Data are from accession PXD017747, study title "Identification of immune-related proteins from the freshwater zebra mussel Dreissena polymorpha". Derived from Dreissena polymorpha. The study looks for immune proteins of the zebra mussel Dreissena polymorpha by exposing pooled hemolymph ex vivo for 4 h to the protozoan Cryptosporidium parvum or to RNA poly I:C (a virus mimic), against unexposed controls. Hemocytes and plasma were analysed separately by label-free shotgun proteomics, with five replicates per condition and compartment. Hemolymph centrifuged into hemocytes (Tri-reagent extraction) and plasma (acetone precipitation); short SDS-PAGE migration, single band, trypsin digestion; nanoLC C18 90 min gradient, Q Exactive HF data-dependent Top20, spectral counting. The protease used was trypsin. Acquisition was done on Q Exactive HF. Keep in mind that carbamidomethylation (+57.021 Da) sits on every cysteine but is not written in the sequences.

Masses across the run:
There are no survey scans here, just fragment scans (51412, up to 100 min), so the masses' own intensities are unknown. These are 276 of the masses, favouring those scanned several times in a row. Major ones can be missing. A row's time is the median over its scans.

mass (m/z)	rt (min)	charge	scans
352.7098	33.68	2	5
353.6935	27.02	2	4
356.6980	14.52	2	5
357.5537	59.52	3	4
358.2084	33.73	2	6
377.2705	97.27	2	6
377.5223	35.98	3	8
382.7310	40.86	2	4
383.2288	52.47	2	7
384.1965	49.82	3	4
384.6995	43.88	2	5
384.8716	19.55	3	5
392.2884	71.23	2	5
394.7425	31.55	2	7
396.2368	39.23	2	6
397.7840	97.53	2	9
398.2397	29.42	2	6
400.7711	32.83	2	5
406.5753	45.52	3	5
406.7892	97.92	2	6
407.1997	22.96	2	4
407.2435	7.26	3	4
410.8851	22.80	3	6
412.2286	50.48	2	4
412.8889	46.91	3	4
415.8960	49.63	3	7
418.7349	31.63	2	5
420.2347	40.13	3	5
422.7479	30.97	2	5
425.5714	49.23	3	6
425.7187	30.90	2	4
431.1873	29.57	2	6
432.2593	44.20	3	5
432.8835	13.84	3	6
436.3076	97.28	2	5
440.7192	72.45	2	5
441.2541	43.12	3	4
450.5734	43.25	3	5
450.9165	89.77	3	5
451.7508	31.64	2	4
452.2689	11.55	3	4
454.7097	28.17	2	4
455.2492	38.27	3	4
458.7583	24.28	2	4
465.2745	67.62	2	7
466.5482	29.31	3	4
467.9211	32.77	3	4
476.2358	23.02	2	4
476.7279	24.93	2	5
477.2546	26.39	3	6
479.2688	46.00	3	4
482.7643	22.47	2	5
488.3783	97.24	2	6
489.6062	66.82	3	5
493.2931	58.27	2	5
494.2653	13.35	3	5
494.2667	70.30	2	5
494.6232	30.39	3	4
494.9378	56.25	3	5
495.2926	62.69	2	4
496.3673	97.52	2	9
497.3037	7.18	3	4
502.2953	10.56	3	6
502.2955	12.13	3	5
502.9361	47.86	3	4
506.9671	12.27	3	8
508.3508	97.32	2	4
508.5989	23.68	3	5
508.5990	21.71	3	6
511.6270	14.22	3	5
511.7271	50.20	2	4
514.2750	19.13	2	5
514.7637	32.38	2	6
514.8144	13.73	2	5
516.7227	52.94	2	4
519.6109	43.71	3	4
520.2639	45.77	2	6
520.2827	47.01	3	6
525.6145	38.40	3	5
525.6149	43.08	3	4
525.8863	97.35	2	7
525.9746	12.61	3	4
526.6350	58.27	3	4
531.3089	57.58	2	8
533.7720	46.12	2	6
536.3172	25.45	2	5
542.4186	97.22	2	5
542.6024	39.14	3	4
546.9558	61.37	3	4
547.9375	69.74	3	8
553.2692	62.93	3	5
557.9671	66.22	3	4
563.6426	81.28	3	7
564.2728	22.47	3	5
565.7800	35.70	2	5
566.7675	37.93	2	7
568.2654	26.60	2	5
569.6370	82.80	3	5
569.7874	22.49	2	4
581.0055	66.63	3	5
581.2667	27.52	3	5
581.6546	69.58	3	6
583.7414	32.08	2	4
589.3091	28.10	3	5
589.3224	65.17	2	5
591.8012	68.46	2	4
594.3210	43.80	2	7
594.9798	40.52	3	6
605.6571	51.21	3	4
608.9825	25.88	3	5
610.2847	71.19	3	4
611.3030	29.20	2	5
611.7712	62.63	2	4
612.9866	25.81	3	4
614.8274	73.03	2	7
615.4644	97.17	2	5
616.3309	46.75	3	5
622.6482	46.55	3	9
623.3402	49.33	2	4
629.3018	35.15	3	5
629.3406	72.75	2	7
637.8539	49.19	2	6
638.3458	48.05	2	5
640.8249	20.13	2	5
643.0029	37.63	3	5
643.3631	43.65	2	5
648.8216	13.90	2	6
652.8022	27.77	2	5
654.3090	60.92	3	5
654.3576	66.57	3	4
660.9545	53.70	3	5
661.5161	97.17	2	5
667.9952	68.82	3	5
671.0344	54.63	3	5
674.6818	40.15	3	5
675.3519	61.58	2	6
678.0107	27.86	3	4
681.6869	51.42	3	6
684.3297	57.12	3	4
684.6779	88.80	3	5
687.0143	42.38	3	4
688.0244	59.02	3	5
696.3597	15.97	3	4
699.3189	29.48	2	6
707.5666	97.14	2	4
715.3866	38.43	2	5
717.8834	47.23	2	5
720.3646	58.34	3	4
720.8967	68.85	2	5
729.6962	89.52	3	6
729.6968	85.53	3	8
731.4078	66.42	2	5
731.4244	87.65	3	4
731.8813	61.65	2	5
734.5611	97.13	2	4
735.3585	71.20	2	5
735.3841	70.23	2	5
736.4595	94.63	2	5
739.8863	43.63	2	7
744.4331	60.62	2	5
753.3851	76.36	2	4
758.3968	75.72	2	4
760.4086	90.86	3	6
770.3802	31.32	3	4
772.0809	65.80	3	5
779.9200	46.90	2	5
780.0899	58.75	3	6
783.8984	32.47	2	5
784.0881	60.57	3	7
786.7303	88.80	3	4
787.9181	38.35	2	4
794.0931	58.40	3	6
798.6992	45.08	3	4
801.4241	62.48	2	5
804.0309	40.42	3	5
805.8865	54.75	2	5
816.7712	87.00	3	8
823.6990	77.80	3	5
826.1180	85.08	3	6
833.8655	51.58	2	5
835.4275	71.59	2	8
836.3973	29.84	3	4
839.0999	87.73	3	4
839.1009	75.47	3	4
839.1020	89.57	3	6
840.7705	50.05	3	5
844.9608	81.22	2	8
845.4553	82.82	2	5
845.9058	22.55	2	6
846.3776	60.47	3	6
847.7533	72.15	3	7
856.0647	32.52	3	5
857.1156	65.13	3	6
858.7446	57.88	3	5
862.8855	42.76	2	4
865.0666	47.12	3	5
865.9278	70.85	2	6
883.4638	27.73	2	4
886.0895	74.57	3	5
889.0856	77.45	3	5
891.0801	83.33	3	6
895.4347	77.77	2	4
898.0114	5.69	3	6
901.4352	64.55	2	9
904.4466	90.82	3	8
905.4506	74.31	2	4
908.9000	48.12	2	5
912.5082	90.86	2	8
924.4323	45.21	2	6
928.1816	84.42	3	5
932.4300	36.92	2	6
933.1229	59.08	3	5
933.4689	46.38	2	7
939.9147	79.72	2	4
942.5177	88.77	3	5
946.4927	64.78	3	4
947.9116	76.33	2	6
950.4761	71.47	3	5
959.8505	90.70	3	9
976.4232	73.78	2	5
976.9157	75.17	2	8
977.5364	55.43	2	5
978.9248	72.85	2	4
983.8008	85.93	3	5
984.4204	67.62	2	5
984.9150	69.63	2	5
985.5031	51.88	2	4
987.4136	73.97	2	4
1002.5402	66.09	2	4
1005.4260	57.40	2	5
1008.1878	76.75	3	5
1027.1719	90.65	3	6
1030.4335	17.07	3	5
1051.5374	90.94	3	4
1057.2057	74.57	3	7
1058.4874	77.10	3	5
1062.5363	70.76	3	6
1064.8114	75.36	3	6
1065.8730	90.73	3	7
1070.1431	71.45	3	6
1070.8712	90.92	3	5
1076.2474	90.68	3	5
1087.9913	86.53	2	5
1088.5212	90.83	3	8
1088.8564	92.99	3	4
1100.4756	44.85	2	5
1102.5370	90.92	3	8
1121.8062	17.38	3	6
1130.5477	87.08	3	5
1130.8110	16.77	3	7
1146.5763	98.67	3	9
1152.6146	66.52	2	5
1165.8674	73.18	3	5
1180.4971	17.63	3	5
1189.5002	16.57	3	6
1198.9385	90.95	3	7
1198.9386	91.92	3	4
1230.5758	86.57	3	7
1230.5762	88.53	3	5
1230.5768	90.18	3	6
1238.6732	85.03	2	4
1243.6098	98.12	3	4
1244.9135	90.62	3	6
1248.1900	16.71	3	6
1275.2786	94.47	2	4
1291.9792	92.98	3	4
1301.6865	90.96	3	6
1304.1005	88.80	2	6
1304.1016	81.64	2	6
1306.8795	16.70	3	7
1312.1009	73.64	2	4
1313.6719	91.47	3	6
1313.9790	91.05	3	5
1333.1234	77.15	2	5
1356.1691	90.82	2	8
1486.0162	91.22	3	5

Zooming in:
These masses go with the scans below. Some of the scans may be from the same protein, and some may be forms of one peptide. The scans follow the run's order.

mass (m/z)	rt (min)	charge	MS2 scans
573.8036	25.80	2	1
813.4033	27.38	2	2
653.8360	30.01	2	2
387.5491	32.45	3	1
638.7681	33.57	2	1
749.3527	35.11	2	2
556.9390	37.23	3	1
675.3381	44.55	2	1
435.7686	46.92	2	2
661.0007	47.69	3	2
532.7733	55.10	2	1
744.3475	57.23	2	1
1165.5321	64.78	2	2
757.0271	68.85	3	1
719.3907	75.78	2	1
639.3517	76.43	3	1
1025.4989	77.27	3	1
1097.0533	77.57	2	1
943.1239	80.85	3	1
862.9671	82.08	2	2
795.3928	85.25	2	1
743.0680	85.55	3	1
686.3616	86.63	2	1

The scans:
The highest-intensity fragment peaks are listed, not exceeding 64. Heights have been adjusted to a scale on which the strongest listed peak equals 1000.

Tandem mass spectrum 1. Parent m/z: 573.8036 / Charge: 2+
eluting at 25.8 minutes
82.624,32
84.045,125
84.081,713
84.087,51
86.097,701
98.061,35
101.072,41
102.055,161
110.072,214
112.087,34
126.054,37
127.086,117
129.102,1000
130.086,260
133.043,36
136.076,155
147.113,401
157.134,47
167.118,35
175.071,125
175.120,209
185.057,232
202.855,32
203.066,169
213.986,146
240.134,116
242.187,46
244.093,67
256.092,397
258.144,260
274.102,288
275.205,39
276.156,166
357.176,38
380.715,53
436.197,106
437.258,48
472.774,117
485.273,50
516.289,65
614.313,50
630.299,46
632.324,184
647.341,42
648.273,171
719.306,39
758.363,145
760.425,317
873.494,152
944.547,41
Identified fragments: 147.113 y1; 276.156 y2; 632.324 y5; 760.425 y6; 380.715 y6^2+; 873.494 y7; 437.258 y7^2+; 944.547 y8; 472.774 y8^2+; 516.289 y9^2+; 203.066 b2; 274.102 b3; 258.144 b5^2+; 630.299 b6; 758.363 b7; 129.102 y1-18; 130.086 y1-17; 614.313 y5-18; 185.057 b2-18; 256.092 b3-18; 175.071 a2; 242.187 internal LK; 244.093 internal DQ; 357.176 internal DQI; 485.273 internal LKDQ; 84.045 imm E-18; 84.081 imm K-17; 86.097 imm L/I; 101.072 imm Q; 102.055 imm E
ID: DSALKDQIEK
How sure: 0.99

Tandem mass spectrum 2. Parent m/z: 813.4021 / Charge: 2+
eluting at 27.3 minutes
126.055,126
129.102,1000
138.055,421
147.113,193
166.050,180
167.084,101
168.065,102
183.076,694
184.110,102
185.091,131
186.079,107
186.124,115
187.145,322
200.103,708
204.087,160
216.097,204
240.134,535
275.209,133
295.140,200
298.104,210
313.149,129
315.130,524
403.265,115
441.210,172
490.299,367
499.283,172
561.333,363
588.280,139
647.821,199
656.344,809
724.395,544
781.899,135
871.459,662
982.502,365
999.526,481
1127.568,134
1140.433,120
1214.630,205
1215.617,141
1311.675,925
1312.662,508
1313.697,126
Identified fragments: 147.113 y1; 275.209 y2; 403.265 y3; 490.299 y4; 561.333 y5; 724.395 y6; 871.459 y7; 999.526 y8; 1127.568 y9; 1214.630 y10; 1311.675 y11; 656.344 y11^2+; 200.103 b2; 315.130 b3; 129.102 y1-18; 982.502 y8-17; 647.821 y11-17^2+; 183.076 b2-17; 298.104 b3-17; 185.091 internal PS; 216.097 internal SQ; 295.140 internal PSQ-18; 313.149 internal PSQ; 441.210 internal PSQQ; 588.280 internal PSQQF
ID: AQDPSQQFYASQKK
How sure: 0.99

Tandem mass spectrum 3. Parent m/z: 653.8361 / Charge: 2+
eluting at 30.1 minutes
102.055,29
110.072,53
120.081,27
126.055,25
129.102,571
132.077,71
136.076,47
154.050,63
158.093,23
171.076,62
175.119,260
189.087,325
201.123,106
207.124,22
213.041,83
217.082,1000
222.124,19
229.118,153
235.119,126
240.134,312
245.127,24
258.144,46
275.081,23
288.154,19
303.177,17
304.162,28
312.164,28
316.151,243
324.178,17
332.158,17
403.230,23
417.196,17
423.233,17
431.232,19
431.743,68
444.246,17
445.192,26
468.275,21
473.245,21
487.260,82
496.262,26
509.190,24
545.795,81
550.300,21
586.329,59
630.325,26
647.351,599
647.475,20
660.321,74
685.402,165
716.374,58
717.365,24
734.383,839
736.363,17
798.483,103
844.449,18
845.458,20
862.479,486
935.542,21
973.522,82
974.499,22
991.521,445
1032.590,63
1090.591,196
Identified fragments: 175.119 y1; 304.162 y2; 403.230 y3; 550.300 y4; 647.351 y5; 324.178 y5^2+; 734.383 y6; 862.479 y7; 431.743 y7^2+; 991.521 y8; 496.262 y8^2+; 1090.591 y9; 545.795 y9^2+; 217.082 b2; 316.151 b3; 445.192 b4; 660.321 b6; 158.093 y1-17; 630.325 y5-17; 716.374 y6-18; 845.458 y7-17; 423.233 y7-17^2+; 974.499 y8-17; 487.260 y8-18^2+; 189.087 a2; 288.154 a3; 417.196 a4; 201.123 internal EV-28; 229.118 internal EV; 240.134 internal EK-18; 245.127 internal PF; 258.144 internal EK; 332.158 internal SPF; 431.232 internal SPFV; 444.246 internal VEKS; 102.055 imm E; 120.081 imm F
ID: SEVEKSPFVER
How sure: 0.99

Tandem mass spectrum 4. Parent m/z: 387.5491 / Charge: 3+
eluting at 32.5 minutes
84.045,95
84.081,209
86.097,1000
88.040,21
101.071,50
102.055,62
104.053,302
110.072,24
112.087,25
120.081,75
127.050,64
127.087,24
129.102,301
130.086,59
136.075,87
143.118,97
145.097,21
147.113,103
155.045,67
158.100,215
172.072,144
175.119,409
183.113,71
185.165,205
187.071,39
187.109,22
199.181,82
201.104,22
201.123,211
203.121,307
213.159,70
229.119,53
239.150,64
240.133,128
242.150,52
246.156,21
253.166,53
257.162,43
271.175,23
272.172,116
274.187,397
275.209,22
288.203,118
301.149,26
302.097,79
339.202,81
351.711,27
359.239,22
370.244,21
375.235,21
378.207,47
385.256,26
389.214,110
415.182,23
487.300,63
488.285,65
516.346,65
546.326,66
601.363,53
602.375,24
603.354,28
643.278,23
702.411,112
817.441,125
Identified fragments: 147.113 y1; 275.209 y2; 516.346 y4; 702.411 y6; 351.711 y6^2+; 817.441 y7; 129.102 y1-18; 130.086 y1-17; 385.256 y3-18; 203.121 a2; 302.097 internal DGE; 370.244 internal IQK; 415.182 internal LDGE; 84.045 imm E-18; 84.081 imm K-17; 86.097 imm L/I; 88.040 imm D; 101.071 imm Q; 102.055 imm E; 104.053 imm M
ID: MVLDGEIQKK
How sure: 0.99

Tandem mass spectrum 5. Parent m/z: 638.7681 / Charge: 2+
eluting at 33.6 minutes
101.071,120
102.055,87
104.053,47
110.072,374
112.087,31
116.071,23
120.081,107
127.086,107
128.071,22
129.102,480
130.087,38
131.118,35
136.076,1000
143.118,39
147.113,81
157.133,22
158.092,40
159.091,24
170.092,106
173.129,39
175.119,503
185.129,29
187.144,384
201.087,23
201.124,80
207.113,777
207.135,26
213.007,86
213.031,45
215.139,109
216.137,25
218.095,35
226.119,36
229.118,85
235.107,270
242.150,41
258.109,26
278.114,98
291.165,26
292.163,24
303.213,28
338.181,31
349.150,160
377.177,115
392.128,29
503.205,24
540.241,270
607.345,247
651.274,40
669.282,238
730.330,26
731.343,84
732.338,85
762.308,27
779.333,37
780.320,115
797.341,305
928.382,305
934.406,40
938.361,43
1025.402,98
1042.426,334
Identified fragments: 175.119 y1; 377.177 y3; 540.241 y4; 669.282 y5; 797.341 y6; 928.382 y7; 1042.426 y8; 235.107 b2; 349.150 b3; 158.092 y1-17; 651.274 y5-18; 779.333 y6-18; 780.320 y6-17; 1025.402 y8-17; 207.113 a2; 258.109 internal QE; 278.114 internal YN; 101.071 imm Q; 102.055 imm E; 104.053 imm M; 112.087 imm R-17; 136.076 imm Y
ID: AYNMQEYSDR
How sure: 0.99

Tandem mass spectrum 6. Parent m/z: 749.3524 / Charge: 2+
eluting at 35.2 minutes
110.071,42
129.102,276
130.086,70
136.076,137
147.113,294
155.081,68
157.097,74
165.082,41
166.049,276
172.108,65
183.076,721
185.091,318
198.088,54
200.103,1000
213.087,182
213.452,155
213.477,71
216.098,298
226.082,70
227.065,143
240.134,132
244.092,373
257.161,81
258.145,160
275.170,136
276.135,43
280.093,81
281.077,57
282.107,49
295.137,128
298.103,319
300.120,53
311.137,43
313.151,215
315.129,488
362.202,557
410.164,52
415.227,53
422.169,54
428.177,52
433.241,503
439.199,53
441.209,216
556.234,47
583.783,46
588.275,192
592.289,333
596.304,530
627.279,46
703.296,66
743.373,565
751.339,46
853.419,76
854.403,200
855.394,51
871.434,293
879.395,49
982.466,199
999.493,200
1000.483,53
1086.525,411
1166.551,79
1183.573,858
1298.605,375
Compared with scan 2, this peptide measures about 128.10 Da lighter. The peaks in common include scan 2's b2, b3 and y1. Shifted by that mass: that scan's y3 to 275.170 (y2 here), y4 to 362.202 (y3 here), y5 to 433.241 (y4 here), y6 to 596.304 (y5 here), y7 to 743.373 (y6 here).
Identified fragments: 147.113 y1; 275.170 y2; 362.202 y3; 433.241 y4; 596.304 y5; 743.373 y6; 871.434 y7; 999.493 y8; 1086.525 y9; 1183.573 y10; 592.289 y10^2+; 1298.605 y11; 200.103 b2; 315.129 b3; 627.279 b6; 129.102 y1-18; 130.086 y1-17; 257.161 y2-18; 258.145 y2-17; 415.227 y4-18; 853.419 y7-18; 854.403 y7-17; 982.466 y8-17; 1166.551 y10-17; 583.783 y10-17^2+; 183.076 b2-17; 298.103 b3-17; 172.108 a2; 157.097 internal PS-28; 185.091 internal PS; 198.088 internal SQ-18; 213.087 internal DP; 216.098 internal SQ; 244.092 internal QD; 276.135 internal QF; 282.107 internal DPS-18; 300.120 internal DPS; 311.137 internal FY; 313.151 internal PSQ; 428.177 internal QDPS; 439.199 internal QFY; 441.209 internal PSQQ; 588.275 internal PSQQF; 751.339 internal PSQQFY; 136.076 imm Y
ID: AQDPSQQFYASQK
How sure: 0.99

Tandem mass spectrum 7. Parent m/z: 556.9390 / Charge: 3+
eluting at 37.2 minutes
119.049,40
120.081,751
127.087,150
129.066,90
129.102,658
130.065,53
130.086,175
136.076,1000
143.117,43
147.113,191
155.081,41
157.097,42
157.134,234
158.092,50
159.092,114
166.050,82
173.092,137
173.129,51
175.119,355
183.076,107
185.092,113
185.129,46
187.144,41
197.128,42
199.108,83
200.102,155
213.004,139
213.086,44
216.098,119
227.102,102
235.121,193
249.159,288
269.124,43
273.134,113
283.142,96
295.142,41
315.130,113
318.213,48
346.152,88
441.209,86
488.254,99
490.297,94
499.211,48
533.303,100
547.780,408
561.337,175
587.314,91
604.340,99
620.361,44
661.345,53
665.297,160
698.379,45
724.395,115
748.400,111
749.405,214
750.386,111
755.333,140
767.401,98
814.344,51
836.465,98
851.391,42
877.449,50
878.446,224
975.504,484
Relative to scan 2, the neutral mass is about 43.01 Da heavier. Shared peaks include that scan's b2, b3 and y1. Moved by the same mass: scan 2's y2 to 318.213, y4 to 533.303, y5 to 604.340, y6 to 767.401.
Identified fragments: 147.113 y1; 318.213 y2; 533.303 y4; 604.340 y5; 767.401 y6; 200.102 b2; 315.130 b3; 499.211 b5; 755.333 b7; 129.102 y1-18; 130.086 y1-17; 587.314 y5-17; 750.386 y6-17; 183.076 b2-17; 441.209 internal PSQQ; 120.081 imm F; 136.076 imm Y
ID: AQDPSQQFYASQK(+43.01)K
How sure: 0.90

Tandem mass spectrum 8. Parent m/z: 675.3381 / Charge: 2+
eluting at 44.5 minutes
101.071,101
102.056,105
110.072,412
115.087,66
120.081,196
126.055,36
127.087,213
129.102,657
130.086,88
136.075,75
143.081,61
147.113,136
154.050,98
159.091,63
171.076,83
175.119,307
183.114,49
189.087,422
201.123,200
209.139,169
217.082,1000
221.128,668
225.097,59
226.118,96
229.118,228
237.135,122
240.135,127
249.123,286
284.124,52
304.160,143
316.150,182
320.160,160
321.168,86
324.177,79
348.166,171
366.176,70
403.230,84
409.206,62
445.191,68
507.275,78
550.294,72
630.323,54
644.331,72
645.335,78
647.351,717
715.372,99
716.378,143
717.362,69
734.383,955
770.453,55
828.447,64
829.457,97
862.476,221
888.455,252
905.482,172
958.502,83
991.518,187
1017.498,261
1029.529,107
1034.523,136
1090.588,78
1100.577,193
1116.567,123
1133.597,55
Compared with scan 3, this peptide measures about 43.00 Da heavier. The peaks in common include that scan's b4, y1, y2, y3, y4, y5, y5^2+ and y6. Moved by the same mass: scan 3's y7 to 905.482, y8 to 1034.523, y9 to 1133.597.
Identified fragments: 175.119 y1; 304.160 y2; 403.230 y3; 550.294 y4; 647.351 y5; 324.177 y5^2+; 734.383 y6; 905.482 y7; 1034.523 y8; 1133.597 y9; 217.082 b2; 316.150 b3; 445.191 b4; 630.323 y5-17; 716.378 y6-18; 717.362 y6-17; 888.455 y7-17; 1017.498 y8-17; 1116.567 y9-17; 189.087 a2; 201.123 internal EV-28; 229.118 internal EV; 102.056 imm E; 120.081 imm F
ID: SEVEK(+43.01)SPFVER
How sure: 0.90

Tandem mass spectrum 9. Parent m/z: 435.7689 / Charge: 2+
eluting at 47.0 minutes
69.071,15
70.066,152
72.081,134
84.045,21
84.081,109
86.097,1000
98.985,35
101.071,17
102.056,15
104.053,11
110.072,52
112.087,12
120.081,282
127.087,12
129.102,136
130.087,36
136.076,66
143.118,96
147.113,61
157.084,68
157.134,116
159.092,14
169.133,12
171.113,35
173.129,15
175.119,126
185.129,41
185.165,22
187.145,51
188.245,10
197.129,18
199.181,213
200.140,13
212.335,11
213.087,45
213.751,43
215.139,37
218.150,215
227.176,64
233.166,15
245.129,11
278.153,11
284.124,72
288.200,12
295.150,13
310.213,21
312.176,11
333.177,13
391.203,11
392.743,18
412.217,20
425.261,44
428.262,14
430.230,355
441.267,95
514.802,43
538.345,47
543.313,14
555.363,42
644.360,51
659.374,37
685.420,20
Identified fragments: 147.113 y1; 218.150 y2; 333.177 y3; 430.230 y4; 543.313 y5; 644.360 y6; 227.176 b2; 129.102 y1-18; 130.087 y1-17; 200.140 y2-18; 412.217 y4-18; 310.213 b3-18; 199.181 a2; 187.145 internal LT-28; 197.129 internal LT-18; 213.087 internal PD; 215.139 internal LT; 284.124 internal PDA; 70.066 imm P; 84.081 imm K-17; 86.097 imm L/I
ID: ILTIPDAK
How sure: 0.99

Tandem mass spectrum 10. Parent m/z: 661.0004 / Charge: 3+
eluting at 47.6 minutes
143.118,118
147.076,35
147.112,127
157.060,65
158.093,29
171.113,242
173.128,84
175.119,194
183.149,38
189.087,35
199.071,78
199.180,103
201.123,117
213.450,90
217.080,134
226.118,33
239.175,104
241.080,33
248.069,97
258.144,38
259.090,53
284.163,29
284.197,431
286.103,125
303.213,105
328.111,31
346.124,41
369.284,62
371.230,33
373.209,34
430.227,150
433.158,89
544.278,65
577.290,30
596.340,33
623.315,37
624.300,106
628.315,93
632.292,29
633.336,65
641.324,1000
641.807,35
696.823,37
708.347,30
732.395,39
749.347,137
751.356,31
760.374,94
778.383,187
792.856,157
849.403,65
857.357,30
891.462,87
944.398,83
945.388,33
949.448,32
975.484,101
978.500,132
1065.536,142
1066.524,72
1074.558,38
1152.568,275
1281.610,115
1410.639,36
Identified fragments: 147.112 y1; 373.209 y3; 430.227 y4; 544.278 y5; 641.324 y6; 778.383 y7; 891.462 y8; 978.500 y9; 1065.536 y10; 1152.568 y11; 1281.610 y12; 1410.639 y13; 749.347 y14^2+; 792.856 y15^2+; 849.403 y16^2+; 171.113 b2; 284.197 b3; 258.144 y2-18; 623.315 y6-18; 624.300 y6-17; 760.374 y7-18; 632.292 y12-18^2+; 696.823 y13-18^2+; 143.118 a2; 173.128 internal LS-28; 189.087 internal SE-28; 199.071 internal SE-18; 201.123 internal LS; 217.080 internal SE; 241.080 internal EE-18; 259.090 internal EE; 328.111 internal SEE-18; 346.124 internal SEE; 371.230 internal GLLS; 433.158 internal SSEE
ID: LGLLSSEESSSLHPNGPEK
How sure: 0.99

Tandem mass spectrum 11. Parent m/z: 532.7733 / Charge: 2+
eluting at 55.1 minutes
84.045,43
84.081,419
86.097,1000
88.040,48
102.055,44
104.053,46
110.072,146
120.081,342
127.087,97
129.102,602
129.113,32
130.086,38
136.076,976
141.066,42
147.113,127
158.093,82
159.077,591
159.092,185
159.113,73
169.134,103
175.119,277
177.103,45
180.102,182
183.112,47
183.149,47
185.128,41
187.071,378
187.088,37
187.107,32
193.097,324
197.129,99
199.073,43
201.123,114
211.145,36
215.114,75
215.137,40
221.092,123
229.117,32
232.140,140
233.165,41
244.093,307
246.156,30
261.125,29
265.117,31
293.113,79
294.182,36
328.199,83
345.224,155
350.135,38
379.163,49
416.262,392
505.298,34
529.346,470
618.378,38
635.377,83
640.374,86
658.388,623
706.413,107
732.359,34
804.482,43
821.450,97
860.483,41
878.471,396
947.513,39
Identified fragments: 175.119 y1; 232.140 y2; 345.224 y3; 416.262 y4; 529.346 y5; 658.388 y6; 821.450 y7; 878.471 y8; 187.071 b2; 244.093 b3; 158.093 y1-17; 215.114 y2-17; 328.199 y3-17; 640.374 y6-18; 88.040 a1; 159.077 a2; 185.128 internal IA; 193.097 internal GY-28; 221.092 internal GY; 265.117 internal YE-28; 293.113 internal YE; 350.135 internal GYE; 84.045 imm E-18; 86.097 imm L/I; 102.055 imm E; 129.113 imm R; 136.076 imm Y
ID: DAGYEIALGR
How sure: 0.99

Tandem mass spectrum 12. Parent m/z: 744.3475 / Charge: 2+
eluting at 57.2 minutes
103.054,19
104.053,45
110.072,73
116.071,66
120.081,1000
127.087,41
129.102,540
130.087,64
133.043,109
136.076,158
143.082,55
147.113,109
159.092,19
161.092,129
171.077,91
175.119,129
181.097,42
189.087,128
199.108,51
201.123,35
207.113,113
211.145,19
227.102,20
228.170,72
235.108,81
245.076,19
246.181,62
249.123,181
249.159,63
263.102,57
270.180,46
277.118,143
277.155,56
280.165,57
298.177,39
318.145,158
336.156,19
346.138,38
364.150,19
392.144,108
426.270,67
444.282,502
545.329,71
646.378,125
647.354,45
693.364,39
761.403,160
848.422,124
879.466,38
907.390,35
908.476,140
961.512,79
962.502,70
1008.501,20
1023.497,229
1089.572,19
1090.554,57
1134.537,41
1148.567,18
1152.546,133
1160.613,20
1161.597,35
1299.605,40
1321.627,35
Identified fragments: 147.113 y1; 246.181 y2; 444.282 y4; 545.329 y5; 646.378 y6; 761.403 y7; 908.476 y8; 1023.497 y9; 1152.546 y10; 1299.605 y11; 189.087 b2; 336.156 b3; 129.102 y1-18; 130.087 y1-17; 228.170 y2-18; 426.270 y4-18; 1134.537 y10-18; 171.077 b2-18; 318.145 b3-18; 161.092 a2; 181.097 internal TP-18; 199.108 internal TP; 201.123 internal TV; 207.113 internal SF-28; 235.108 internal SF; 245.076 internal ED; 249.123 internal FE-28; 263.102 internal DF; 277.118 internal FE; 280.165 internal PTV-18; 298.177 internal PTV; 346.138 internal SFE-18; 364.150 internal SFE; 392.144 internal FED; 120.081 imm F
ID: TSFEDFDTTPTVK
How sure: 0.99

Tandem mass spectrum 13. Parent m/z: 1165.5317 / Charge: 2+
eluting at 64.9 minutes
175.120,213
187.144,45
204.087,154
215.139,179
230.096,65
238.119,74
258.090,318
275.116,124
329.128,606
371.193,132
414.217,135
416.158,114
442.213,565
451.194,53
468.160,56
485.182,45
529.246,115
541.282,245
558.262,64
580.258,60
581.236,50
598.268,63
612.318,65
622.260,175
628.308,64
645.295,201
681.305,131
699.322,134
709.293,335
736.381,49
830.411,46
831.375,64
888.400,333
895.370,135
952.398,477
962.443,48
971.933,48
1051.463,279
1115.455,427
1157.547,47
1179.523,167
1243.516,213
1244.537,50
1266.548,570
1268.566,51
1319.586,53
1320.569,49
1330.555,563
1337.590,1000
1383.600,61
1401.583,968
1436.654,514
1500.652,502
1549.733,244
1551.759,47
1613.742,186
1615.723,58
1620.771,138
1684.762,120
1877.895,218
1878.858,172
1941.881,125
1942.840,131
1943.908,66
Identified fragments: 175.120 y1; 451.194 y3; 622.260 y5; 709.293 y6; 895.370 y7; 952.398 y8; 1115.455 y9; 1243.516 y10; 1330.555 y11; 1401.583 y12; 1500.652 y13; 1613.742 y14; 1684.762 y15; 1941.881 y17; 215.139 b2; 830.411 b8; 558.262 y5-64; 645.295 y6-64; 831.375 y7-64; 888.400 y8-64; 1051.463 y9-64; 1179.523 y10-64; 1266.548 y11-64; 1337.590 y12-64; 1436.654 y13-64; 1549.733 y14-64; 1620.771 y15-64; 962.443 y17-18^2+; 371.193 b4-18; 699.322 b7-18; 187.144 a2; 230.096 internal PC-28; 258.090 internal PC; 329.128 internal PCA; 416.158 internal SPCA; 442.213 internal PCAL; 541.282 internal PCALV; 612.318 internal PCALVA
ID: LTSSPCALVASQYGWSGNM(+15.99)ER
How sure: 0.99

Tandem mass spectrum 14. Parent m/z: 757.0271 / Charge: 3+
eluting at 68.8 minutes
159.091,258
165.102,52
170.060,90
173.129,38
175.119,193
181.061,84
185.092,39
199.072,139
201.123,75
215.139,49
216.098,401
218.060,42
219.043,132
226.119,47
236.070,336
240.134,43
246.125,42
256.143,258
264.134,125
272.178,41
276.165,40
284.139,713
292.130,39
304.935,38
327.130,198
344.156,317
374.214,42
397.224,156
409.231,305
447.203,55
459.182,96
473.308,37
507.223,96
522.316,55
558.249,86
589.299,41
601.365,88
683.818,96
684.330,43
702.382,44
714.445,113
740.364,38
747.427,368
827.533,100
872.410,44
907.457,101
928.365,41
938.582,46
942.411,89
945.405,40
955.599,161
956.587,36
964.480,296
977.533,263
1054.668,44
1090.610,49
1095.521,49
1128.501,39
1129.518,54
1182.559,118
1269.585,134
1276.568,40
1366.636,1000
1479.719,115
Identified fragments: 175.119 y1; 409.231 y3; 522.316 y4; 747.427 y6; 374.214 y6^2+; 907.457 y7; 964.480 y8; 1095.521 y9; 1182.559 y10; 1269.585 y11; 1366.636 y12; 683.818 y12^2+; 1479.719 y13; 740.364 y13^2+; 216.098 b2; 344.156 b3; 507.223 b4; 199.072 b2-17; 327.130 b3-17; 185.092 internal PS; 218.060 internal GC; 226.119 internal PQ; 256.143 internal PW-28; 264.134 internal QY-28; 284.139 internal PW; 292.130 internal QY; 397.224 internal PWL; 447.203 internal YPW; 159.091 imm W
ID: SQQYPWLPSSMGCPQLPHR
How sure: 0.99

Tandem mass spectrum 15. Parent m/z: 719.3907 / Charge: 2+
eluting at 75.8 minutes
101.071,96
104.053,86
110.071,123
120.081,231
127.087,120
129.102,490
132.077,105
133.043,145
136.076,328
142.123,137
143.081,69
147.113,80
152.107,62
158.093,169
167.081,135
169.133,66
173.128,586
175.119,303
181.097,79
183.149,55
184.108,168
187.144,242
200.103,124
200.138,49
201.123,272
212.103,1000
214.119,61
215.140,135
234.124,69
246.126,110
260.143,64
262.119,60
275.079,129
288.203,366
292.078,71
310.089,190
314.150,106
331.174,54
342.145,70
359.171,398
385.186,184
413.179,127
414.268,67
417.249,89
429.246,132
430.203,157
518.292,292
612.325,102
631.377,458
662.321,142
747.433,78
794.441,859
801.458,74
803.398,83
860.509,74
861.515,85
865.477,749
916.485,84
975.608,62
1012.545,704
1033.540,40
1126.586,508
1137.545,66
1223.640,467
Identified fragments: 175.119 y1; 288.203 y2; 417.249 y3; 518.292 y4; 631.377 y5; 794.441 y6; 865.477 y7; 1012.545 y8; 1126.586 y9; 1223.640 y10; 612.325 y10^2+; 215.140 b2; 158.093 y1-17; 187.144 a2; 184.108 internal PN-28; 212.103 internal PN; 234.124 internal NF-28; 262.119 internal NF; 359.171 internal PNF; 120.081 imm F; 136.076 imm Y
ID: LTPNFAYITELR
How sure: 0.99

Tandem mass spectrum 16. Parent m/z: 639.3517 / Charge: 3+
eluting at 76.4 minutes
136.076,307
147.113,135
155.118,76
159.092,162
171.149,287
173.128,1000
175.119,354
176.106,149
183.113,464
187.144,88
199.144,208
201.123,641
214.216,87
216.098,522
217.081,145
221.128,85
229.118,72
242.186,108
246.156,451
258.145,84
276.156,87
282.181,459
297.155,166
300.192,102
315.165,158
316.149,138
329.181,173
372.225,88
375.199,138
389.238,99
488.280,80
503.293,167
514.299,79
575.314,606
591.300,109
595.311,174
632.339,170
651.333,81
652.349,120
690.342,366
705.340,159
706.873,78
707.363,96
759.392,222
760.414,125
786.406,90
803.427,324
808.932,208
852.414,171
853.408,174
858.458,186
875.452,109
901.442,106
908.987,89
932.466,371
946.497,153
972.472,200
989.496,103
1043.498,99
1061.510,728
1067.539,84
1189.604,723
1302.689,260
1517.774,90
Identified fragments: 175.119 y1; 246.156 y2; 375.199 y3; 488.280 y4; 575.314 y5; 690.342 y6; 803.427 y7; 932.466 y8; 1061.510 y9; 1189.604 y10; 595.311 y10^2+; 1302.689 y11; 1517.774 y13; 759.392 y13^2+; 808.932 y14^2+; 858.458 y15^2+; 908.987 y16^2+; 201.123 b2; 300.192 b3; 786.406 y7-17; 1043.498 y9-18; 706.873 y12-18^2+; 707.363 y12-17^2+; 183.113 b2-18; 282.181 b3-18; 173.128 a2; 171.149 internal VV-28; 199.144 internal VV; 216.098 internal SQ; 229.118 internal LD; 242.186 internal IK; 258.145 internal KE; 297.155 internal VSQ-18; 315.165 internal VSQ; 316.149 internal LDS; 329.181 internal SQI
ID: VTVVSQIKEELDSIEAR
How sure: 0.99

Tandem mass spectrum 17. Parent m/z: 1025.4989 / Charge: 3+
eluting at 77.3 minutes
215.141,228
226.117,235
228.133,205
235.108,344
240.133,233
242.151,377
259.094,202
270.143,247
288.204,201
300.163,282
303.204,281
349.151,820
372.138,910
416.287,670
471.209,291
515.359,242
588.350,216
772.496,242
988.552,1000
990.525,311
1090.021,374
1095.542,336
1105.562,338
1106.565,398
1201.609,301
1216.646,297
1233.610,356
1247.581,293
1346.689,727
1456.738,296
Identified fragments: 303.204 y3; 416.287 y4; 515.359 y5; 772.496 y8; 1233.610 y23^2+; 235.108 b2; 349.151 b3
ID: AYNMQEYSDRGATIQEDISEASVVIGVK at M+1
How sure: 0.90

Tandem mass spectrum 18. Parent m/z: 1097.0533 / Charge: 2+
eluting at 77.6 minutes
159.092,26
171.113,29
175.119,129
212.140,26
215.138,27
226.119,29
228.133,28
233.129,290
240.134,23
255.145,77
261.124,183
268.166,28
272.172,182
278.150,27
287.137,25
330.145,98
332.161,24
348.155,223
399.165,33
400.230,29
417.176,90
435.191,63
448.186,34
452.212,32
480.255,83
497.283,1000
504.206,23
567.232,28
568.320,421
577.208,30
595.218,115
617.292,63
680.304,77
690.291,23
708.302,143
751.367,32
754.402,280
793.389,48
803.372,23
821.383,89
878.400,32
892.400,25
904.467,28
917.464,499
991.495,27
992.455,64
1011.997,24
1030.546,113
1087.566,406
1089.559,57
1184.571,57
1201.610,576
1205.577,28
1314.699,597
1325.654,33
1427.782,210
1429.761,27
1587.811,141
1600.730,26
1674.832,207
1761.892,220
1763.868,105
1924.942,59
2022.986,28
Identified fragments: 175.119 y1; 272.172 y2; 400.230 y4; 497.283 y5; 568.320 y6; 754.402 y7; 917.464 y8; 1030.546 y9; 1087.566 y10; 1201.610 y11; 1314.699 y12; 1427.782 y13; 1587.811 y14; 1674.832 y15; 1924.942 y17; 171.113 b2; 268.166 b3; 878.400 b8; 991.495 b9; 255.145 y2-17; 480.255 y5-17; 226.119 internal APG; 228.133 internal IN; 233.129 internal PY-28; 261.124 internal PY; 330.145 internal PYS-18; 332.161 internal APY; 348.155 internal PYS; 435.191 internal PYSS; 448.186 internal SSCI; 595.218 internal PYSSC; 708.302 internal PYSSCI; 159.092 imm W
ID: VAPYSSCIINGIYWAPGAPR at M+1
How sure: 0.99

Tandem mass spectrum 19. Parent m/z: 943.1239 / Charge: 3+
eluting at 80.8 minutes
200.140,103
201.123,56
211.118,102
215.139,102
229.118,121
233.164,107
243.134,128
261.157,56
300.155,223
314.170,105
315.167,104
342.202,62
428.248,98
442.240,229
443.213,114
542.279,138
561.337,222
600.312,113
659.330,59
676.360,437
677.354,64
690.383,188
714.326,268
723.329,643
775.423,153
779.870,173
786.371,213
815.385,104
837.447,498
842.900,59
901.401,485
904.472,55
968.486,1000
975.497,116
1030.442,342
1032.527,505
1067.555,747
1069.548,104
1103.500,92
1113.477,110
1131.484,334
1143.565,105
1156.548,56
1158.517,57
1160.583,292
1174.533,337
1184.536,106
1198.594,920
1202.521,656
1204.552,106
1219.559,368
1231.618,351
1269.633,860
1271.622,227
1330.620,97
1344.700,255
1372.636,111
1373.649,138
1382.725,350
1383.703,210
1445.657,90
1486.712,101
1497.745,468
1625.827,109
Identified fragments: 561.337 y5; 690.383 y6; 837.447 y7; 968.486 y8; 1067.555 y9; 1198.594 y10; 1269.633 y11; 1382.725 y12; 1497.745 y13; 1625.827 y14; 442.240 b4; 600.312 b6; 786.371 b8; 901.401 b9; 1030.442 b10; 1131.484 b11; 1202.521 b12; 1330.620 b13; 1445.657 b14; 723.329 b14^2+; 779.870 b15^2+; 815.385 b16^2+; 1184.536 b22^2+; 211.118 b2-17; 1113.477 b11-18; 714.326 b14-18^2+; 1103.500 a11; 1174.533 a12; 200.140 internal AK; 201.123 internal DL-28; 215.139 internal TL; 229.118 internal DL; 300.155 internal DLA; 315.167 internal AKD; 428.248 internal AKDL
ID: ARVDASGEDETAKDLAMVMFETATLR
How sure: 0.99

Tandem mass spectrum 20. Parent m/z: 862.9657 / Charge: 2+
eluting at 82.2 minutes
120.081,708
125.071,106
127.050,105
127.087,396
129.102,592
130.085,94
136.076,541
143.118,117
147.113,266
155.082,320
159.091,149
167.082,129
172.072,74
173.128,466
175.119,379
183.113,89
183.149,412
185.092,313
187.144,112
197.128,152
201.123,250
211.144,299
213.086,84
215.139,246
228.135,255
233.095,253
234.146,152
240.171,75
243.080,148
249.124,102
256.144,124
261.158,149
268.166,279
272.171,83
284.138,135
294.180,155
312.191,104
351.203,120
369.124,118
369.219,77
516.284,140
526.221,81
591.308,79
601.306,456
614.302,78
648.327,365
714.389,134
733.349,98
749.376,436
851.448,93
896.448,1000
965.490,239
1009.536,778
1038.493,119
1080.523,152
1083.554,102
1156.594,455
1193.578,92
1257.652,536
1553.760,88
Identified fragments: 147.113 y1; 234.146 y2; 591.308 y6; 648.327 y7; 749.376 y8; 896.448 y9; 1009.536 y10; 1156.594 y11; 1257.652 y12; 201.123 b2; 129.102 y1-18; 130.085 y1-17; 183.113 b2-18; 173.128 a2; 268.166 internal IGP; 294.180 internal PLT-18; 312.191 internal PLT; 120.081 imm F
ID: SIGPLTFIFTGSGNVSK
How sure: 0.99

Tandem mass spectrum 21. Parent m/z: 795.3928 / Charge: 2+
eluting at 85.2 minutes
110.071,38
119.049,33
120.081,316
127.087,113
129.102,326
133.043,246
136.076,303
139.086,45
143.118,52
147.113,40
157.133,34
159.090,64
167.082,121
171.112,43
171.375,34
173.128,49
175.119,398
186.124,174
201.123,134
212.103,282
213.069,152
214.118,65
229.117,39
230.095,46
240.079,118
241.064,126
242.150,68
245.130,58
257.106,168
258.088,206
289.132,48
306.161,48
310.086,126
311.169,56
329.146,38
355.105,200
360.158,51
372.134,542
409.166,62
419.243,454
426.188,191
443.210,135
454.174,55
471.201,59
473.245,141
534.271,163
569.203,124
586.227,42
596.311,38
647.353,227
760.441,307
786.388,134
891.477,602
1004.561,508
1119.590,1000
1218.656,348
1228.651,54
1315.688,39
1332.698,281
Identified fragments: 175.119 y1; 306.161 y2; 419.243 y3; 534.271 y4; 647.353 y5; 760.441 y6; 891.477 y7; 1004.561 y8; 1119.590 y9; 1218.656 y10; 1332.698 y11; 258.088 b2; 372.134 b3; 471.201 b4; 586.227 b5; 289.132 y2-17; 240.079 b2-18; 355.105 b3-17; 454.174 b4-17; 569.203 b5-17; 133.043 a1; 230.095 a2; 443.210 a4; 786.388 prec-18^2+; 186.124 internal NV-28; 201.123 internal DI-28; 212.103 internal PN; 214.118 internal NV; 229.117 internal DI; 245.130 internal IM; 311.169 internal PNV; 329.146 internal NVD; 360.158 internal DIM; 473.245 internal DIML
ID: CPNVDIMLLDIMR
How sure: 0.99

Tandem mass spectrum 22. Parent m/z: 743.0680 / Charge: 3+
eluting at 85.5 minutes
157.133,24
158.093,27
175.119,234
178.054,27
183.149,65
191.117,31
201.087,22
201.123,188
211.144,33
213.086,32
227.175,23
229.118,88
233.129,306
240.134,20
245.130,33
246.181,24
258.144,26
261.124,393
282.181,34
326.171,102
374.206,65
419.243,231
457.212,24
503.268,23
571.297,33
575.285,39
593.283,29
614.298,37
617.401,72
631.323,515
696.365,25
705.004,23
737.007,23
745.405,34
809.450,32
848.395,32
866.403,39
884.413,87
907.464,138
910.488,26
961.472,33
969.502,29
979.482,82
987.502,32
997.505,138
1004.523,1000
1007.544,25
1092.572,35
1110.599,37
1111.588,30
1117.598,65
Identified fragments: 175.119 y1; 419.243 y3; 631.323 y5; 907.464 y7; 1004.523 y8; 1117.598 y9; 201.087 b2; 884.413 b8; 997.505 b9; 158.093 y1-17; 614.298 y5-17; 987.502 y8-17; 809.450 y14-17^2+; 575.285 b5-18; 866.403 b8-18; 979.482 b9-18; 1092.572 b10-18; 969.502 a9; 183.149 internal LP-28; 201.123 internal SL; 211.144 internal LP; 213.086 internal PD; 227.175 internal LL; 229.118 internal DI; 233.129 internal PY-28; 240.134 internal GSL-18; 245.130 internal IM; 258.144 internal GSL; 261.124 internal PY; 326.171 internal IPD; 374.206 internal LPY; 457.212 internal PDIM
ID: EATKYFGSLLLPYIPDIMR
How sure: 0.99

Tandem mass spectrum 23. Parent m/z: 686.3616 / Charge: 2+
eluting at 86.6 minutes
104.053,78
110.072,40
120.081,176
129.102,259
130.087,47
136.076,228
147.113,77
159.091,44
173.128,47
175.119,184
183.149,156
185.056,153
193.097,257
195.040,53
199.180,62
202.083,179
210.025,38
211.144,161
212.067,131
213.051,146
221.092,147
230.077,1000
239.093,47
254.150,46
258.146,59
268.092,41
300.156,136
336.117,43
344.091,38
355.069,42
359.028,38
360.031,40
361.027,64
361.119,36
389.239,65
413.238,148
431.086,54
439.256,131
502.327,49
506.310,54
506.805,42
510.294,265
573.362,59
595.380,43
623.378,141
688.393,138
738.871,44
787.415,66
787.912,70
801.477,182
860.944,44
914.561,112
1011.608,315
Identified fragments: 147.113 y1; 389.239 y3; 502.327 y4; 573.362 y5; 688.393 y6; 801.477 y7; 914.561 y8; 1011.608 y9; 506.310 y9^2+; 230.077 b2; 361.119 b3; 129.102 y1-18; 130.087 y1-17; 258.146 y2-18; 212.067 b2-18; 213.051 b2-17; 344.091 b3-17; 202.083 a2; 183.149 internal PL-28; 211.144 internal PL; 300.156 internal LDA; 439.256 internal PLLD; 510.294 internal PLLDA; 623.378 internal PLLDAI; 104.053 imm M
ID: DNMPLLDAILEK
How sure: 0.99

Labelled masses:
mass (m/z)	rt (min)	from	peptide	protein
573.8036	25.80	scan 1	DSALKDQIEK	Histidine kinase/HSP90-like ATPase domain-containing protein (A0A9D4MS56)
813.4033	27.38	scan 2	AQDPSQQFYASQKK	Histidine kinase/HSP90-like ATPase domain-containing protein (A0A9D4MS56)
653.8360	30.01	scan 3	SEVEKSPFVER	Histidine kinase/HSP90-like ATPase domain-containing protein (A0A9D4MS56)
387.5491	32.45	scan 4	MVLDGEIQKK	Saccharopine dehydrogenase (NAD(+), L-glutamate-forming) (A0A9D4S7J8)
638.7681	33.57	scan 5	AYNMQEYSDR	Saccharopine dehydrogenase (NAD(+), L-glutamate-forming) (A0A9D4S7J8)
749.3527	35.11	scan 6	AQDPSQQFYASQK	Histidine kinase/HSP90-like ATPase domain-containing protein (A0A9D4MS56)
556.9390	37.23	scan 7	AQDPSQQFYASQK(+43.01)K	Histidine kinase/HSP90-like ATPase domain-containing protein (A0A9D4MS56)
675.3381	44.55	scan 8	SEVEK(+43.01)SPFVER	Histidine kinase/HSP90-like ATPase domain-containing protein (A0A9D4MS56)
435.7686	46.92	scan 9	ILTIPDAK	Saccharopine dehydrogenase (NAD(+), L-glutamate-forming) (A0A9D4S7J8)
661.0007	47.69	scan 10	LGLLSSEESSSLHPNGPEK	Saccharopine dehydrogenase (NAD(+), L-glutamate-forming) (A0A9D4S7J8)
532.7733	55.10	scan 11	DAGYEIALGR	Saccharopine dehydrogenase (NAD(+), L-glutamate-forming) (A0A9D4S7J8)
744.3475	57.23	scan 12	TSFEDFDTTPTVK	Saccharopine dehydrogenase (NAD(+), L-glutamate-forming) (A0A9D4S7J8)
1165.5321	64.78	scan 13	LTSSPCALVASQYGWSGNM(+15.99)ER	Histidine kinase/HSP90-like ATPase domain-containing protein (A0A9D4MS56)
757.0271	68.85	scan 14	SQQYPWLPSSMGCPQLPHR	a variant or close relative of Saccharopine dehydrogenase (NAD(+), L-glutamate-forming) (A0A9D4S7J8)
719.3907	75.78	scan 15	LTPNFAYITELR	Saccharopine dehydrogenase (NAD(+), L-glutamate-forming) (A0A9D4S7J8)
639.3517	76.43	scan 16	VTVVSQIKEELDSIEAR	Saccharopine dehydrogenase (NAD(+), L-glutamate-forming) (A0A9D4S7J8)
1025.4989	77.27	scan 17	AYNMQEYSDRGATIQEDISEASVVIGVK at M+1	Saccharopine dehydrogenase (NAD(+), L-glutamate-forming) (A0A9D4S7J8)
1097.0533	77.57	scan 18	VAPYSSCIINGIYWAPGAPR at M+1	Saccharopine dehydrogenase (NAD(+), L-glutamate-forming) (A0A9D4S7J8)
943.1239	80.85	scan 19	ARVDASGEDETAKDLAMVMFETATLR	Histidine kinase/HSP90-like ATPase domain-containing protein (A0A9D4MS56)
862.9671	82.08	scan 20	SIGPLTFIFTGSGNVSK	Saccharopine dehydrogenase (NAD(+), L-glutamate-forming) (A0A9D4S7J8)
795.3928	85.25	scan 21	CPNVDIMLLDIMR	Saccharopine dehydrogenase (NAD(+), L-glutamate-forming) (A0A9D4S7J8)
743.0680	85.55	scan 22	EATKYFGSLLLPYIPDIMR	Saccharopine dehydrogenase (NAD(+), L-glutamate-forming) (A0A9D4S7J8)
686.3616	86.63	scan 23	DNMPLLDAILEK	Saccharopine dehydrogenase (NAD(+), L-glutamate-forming) (A0A9D4S7J8)

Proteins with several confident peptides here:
- Scans 1, 2, 3, 6, 7, 8, 13 and 19: 6 peptides of Histidine kinase/HSP90-like ATPase domain-containing protein (DPMN_005153, A0A9D4MS56). These scans cover residues 547-557, 624-633, 640-660, 670-683 and 699-724 of its 798 residues.
- Scans 4, 5, 9, 10, 11, 12, 14, 15, 16, 17, 18, 20, 21, 22 and 23: 15 peptides of Saccharopine dehydrogenase (NAD(+), L-glutamate-forming) (DPMN_016854, A0A9D4S7J8) or of its close relatives.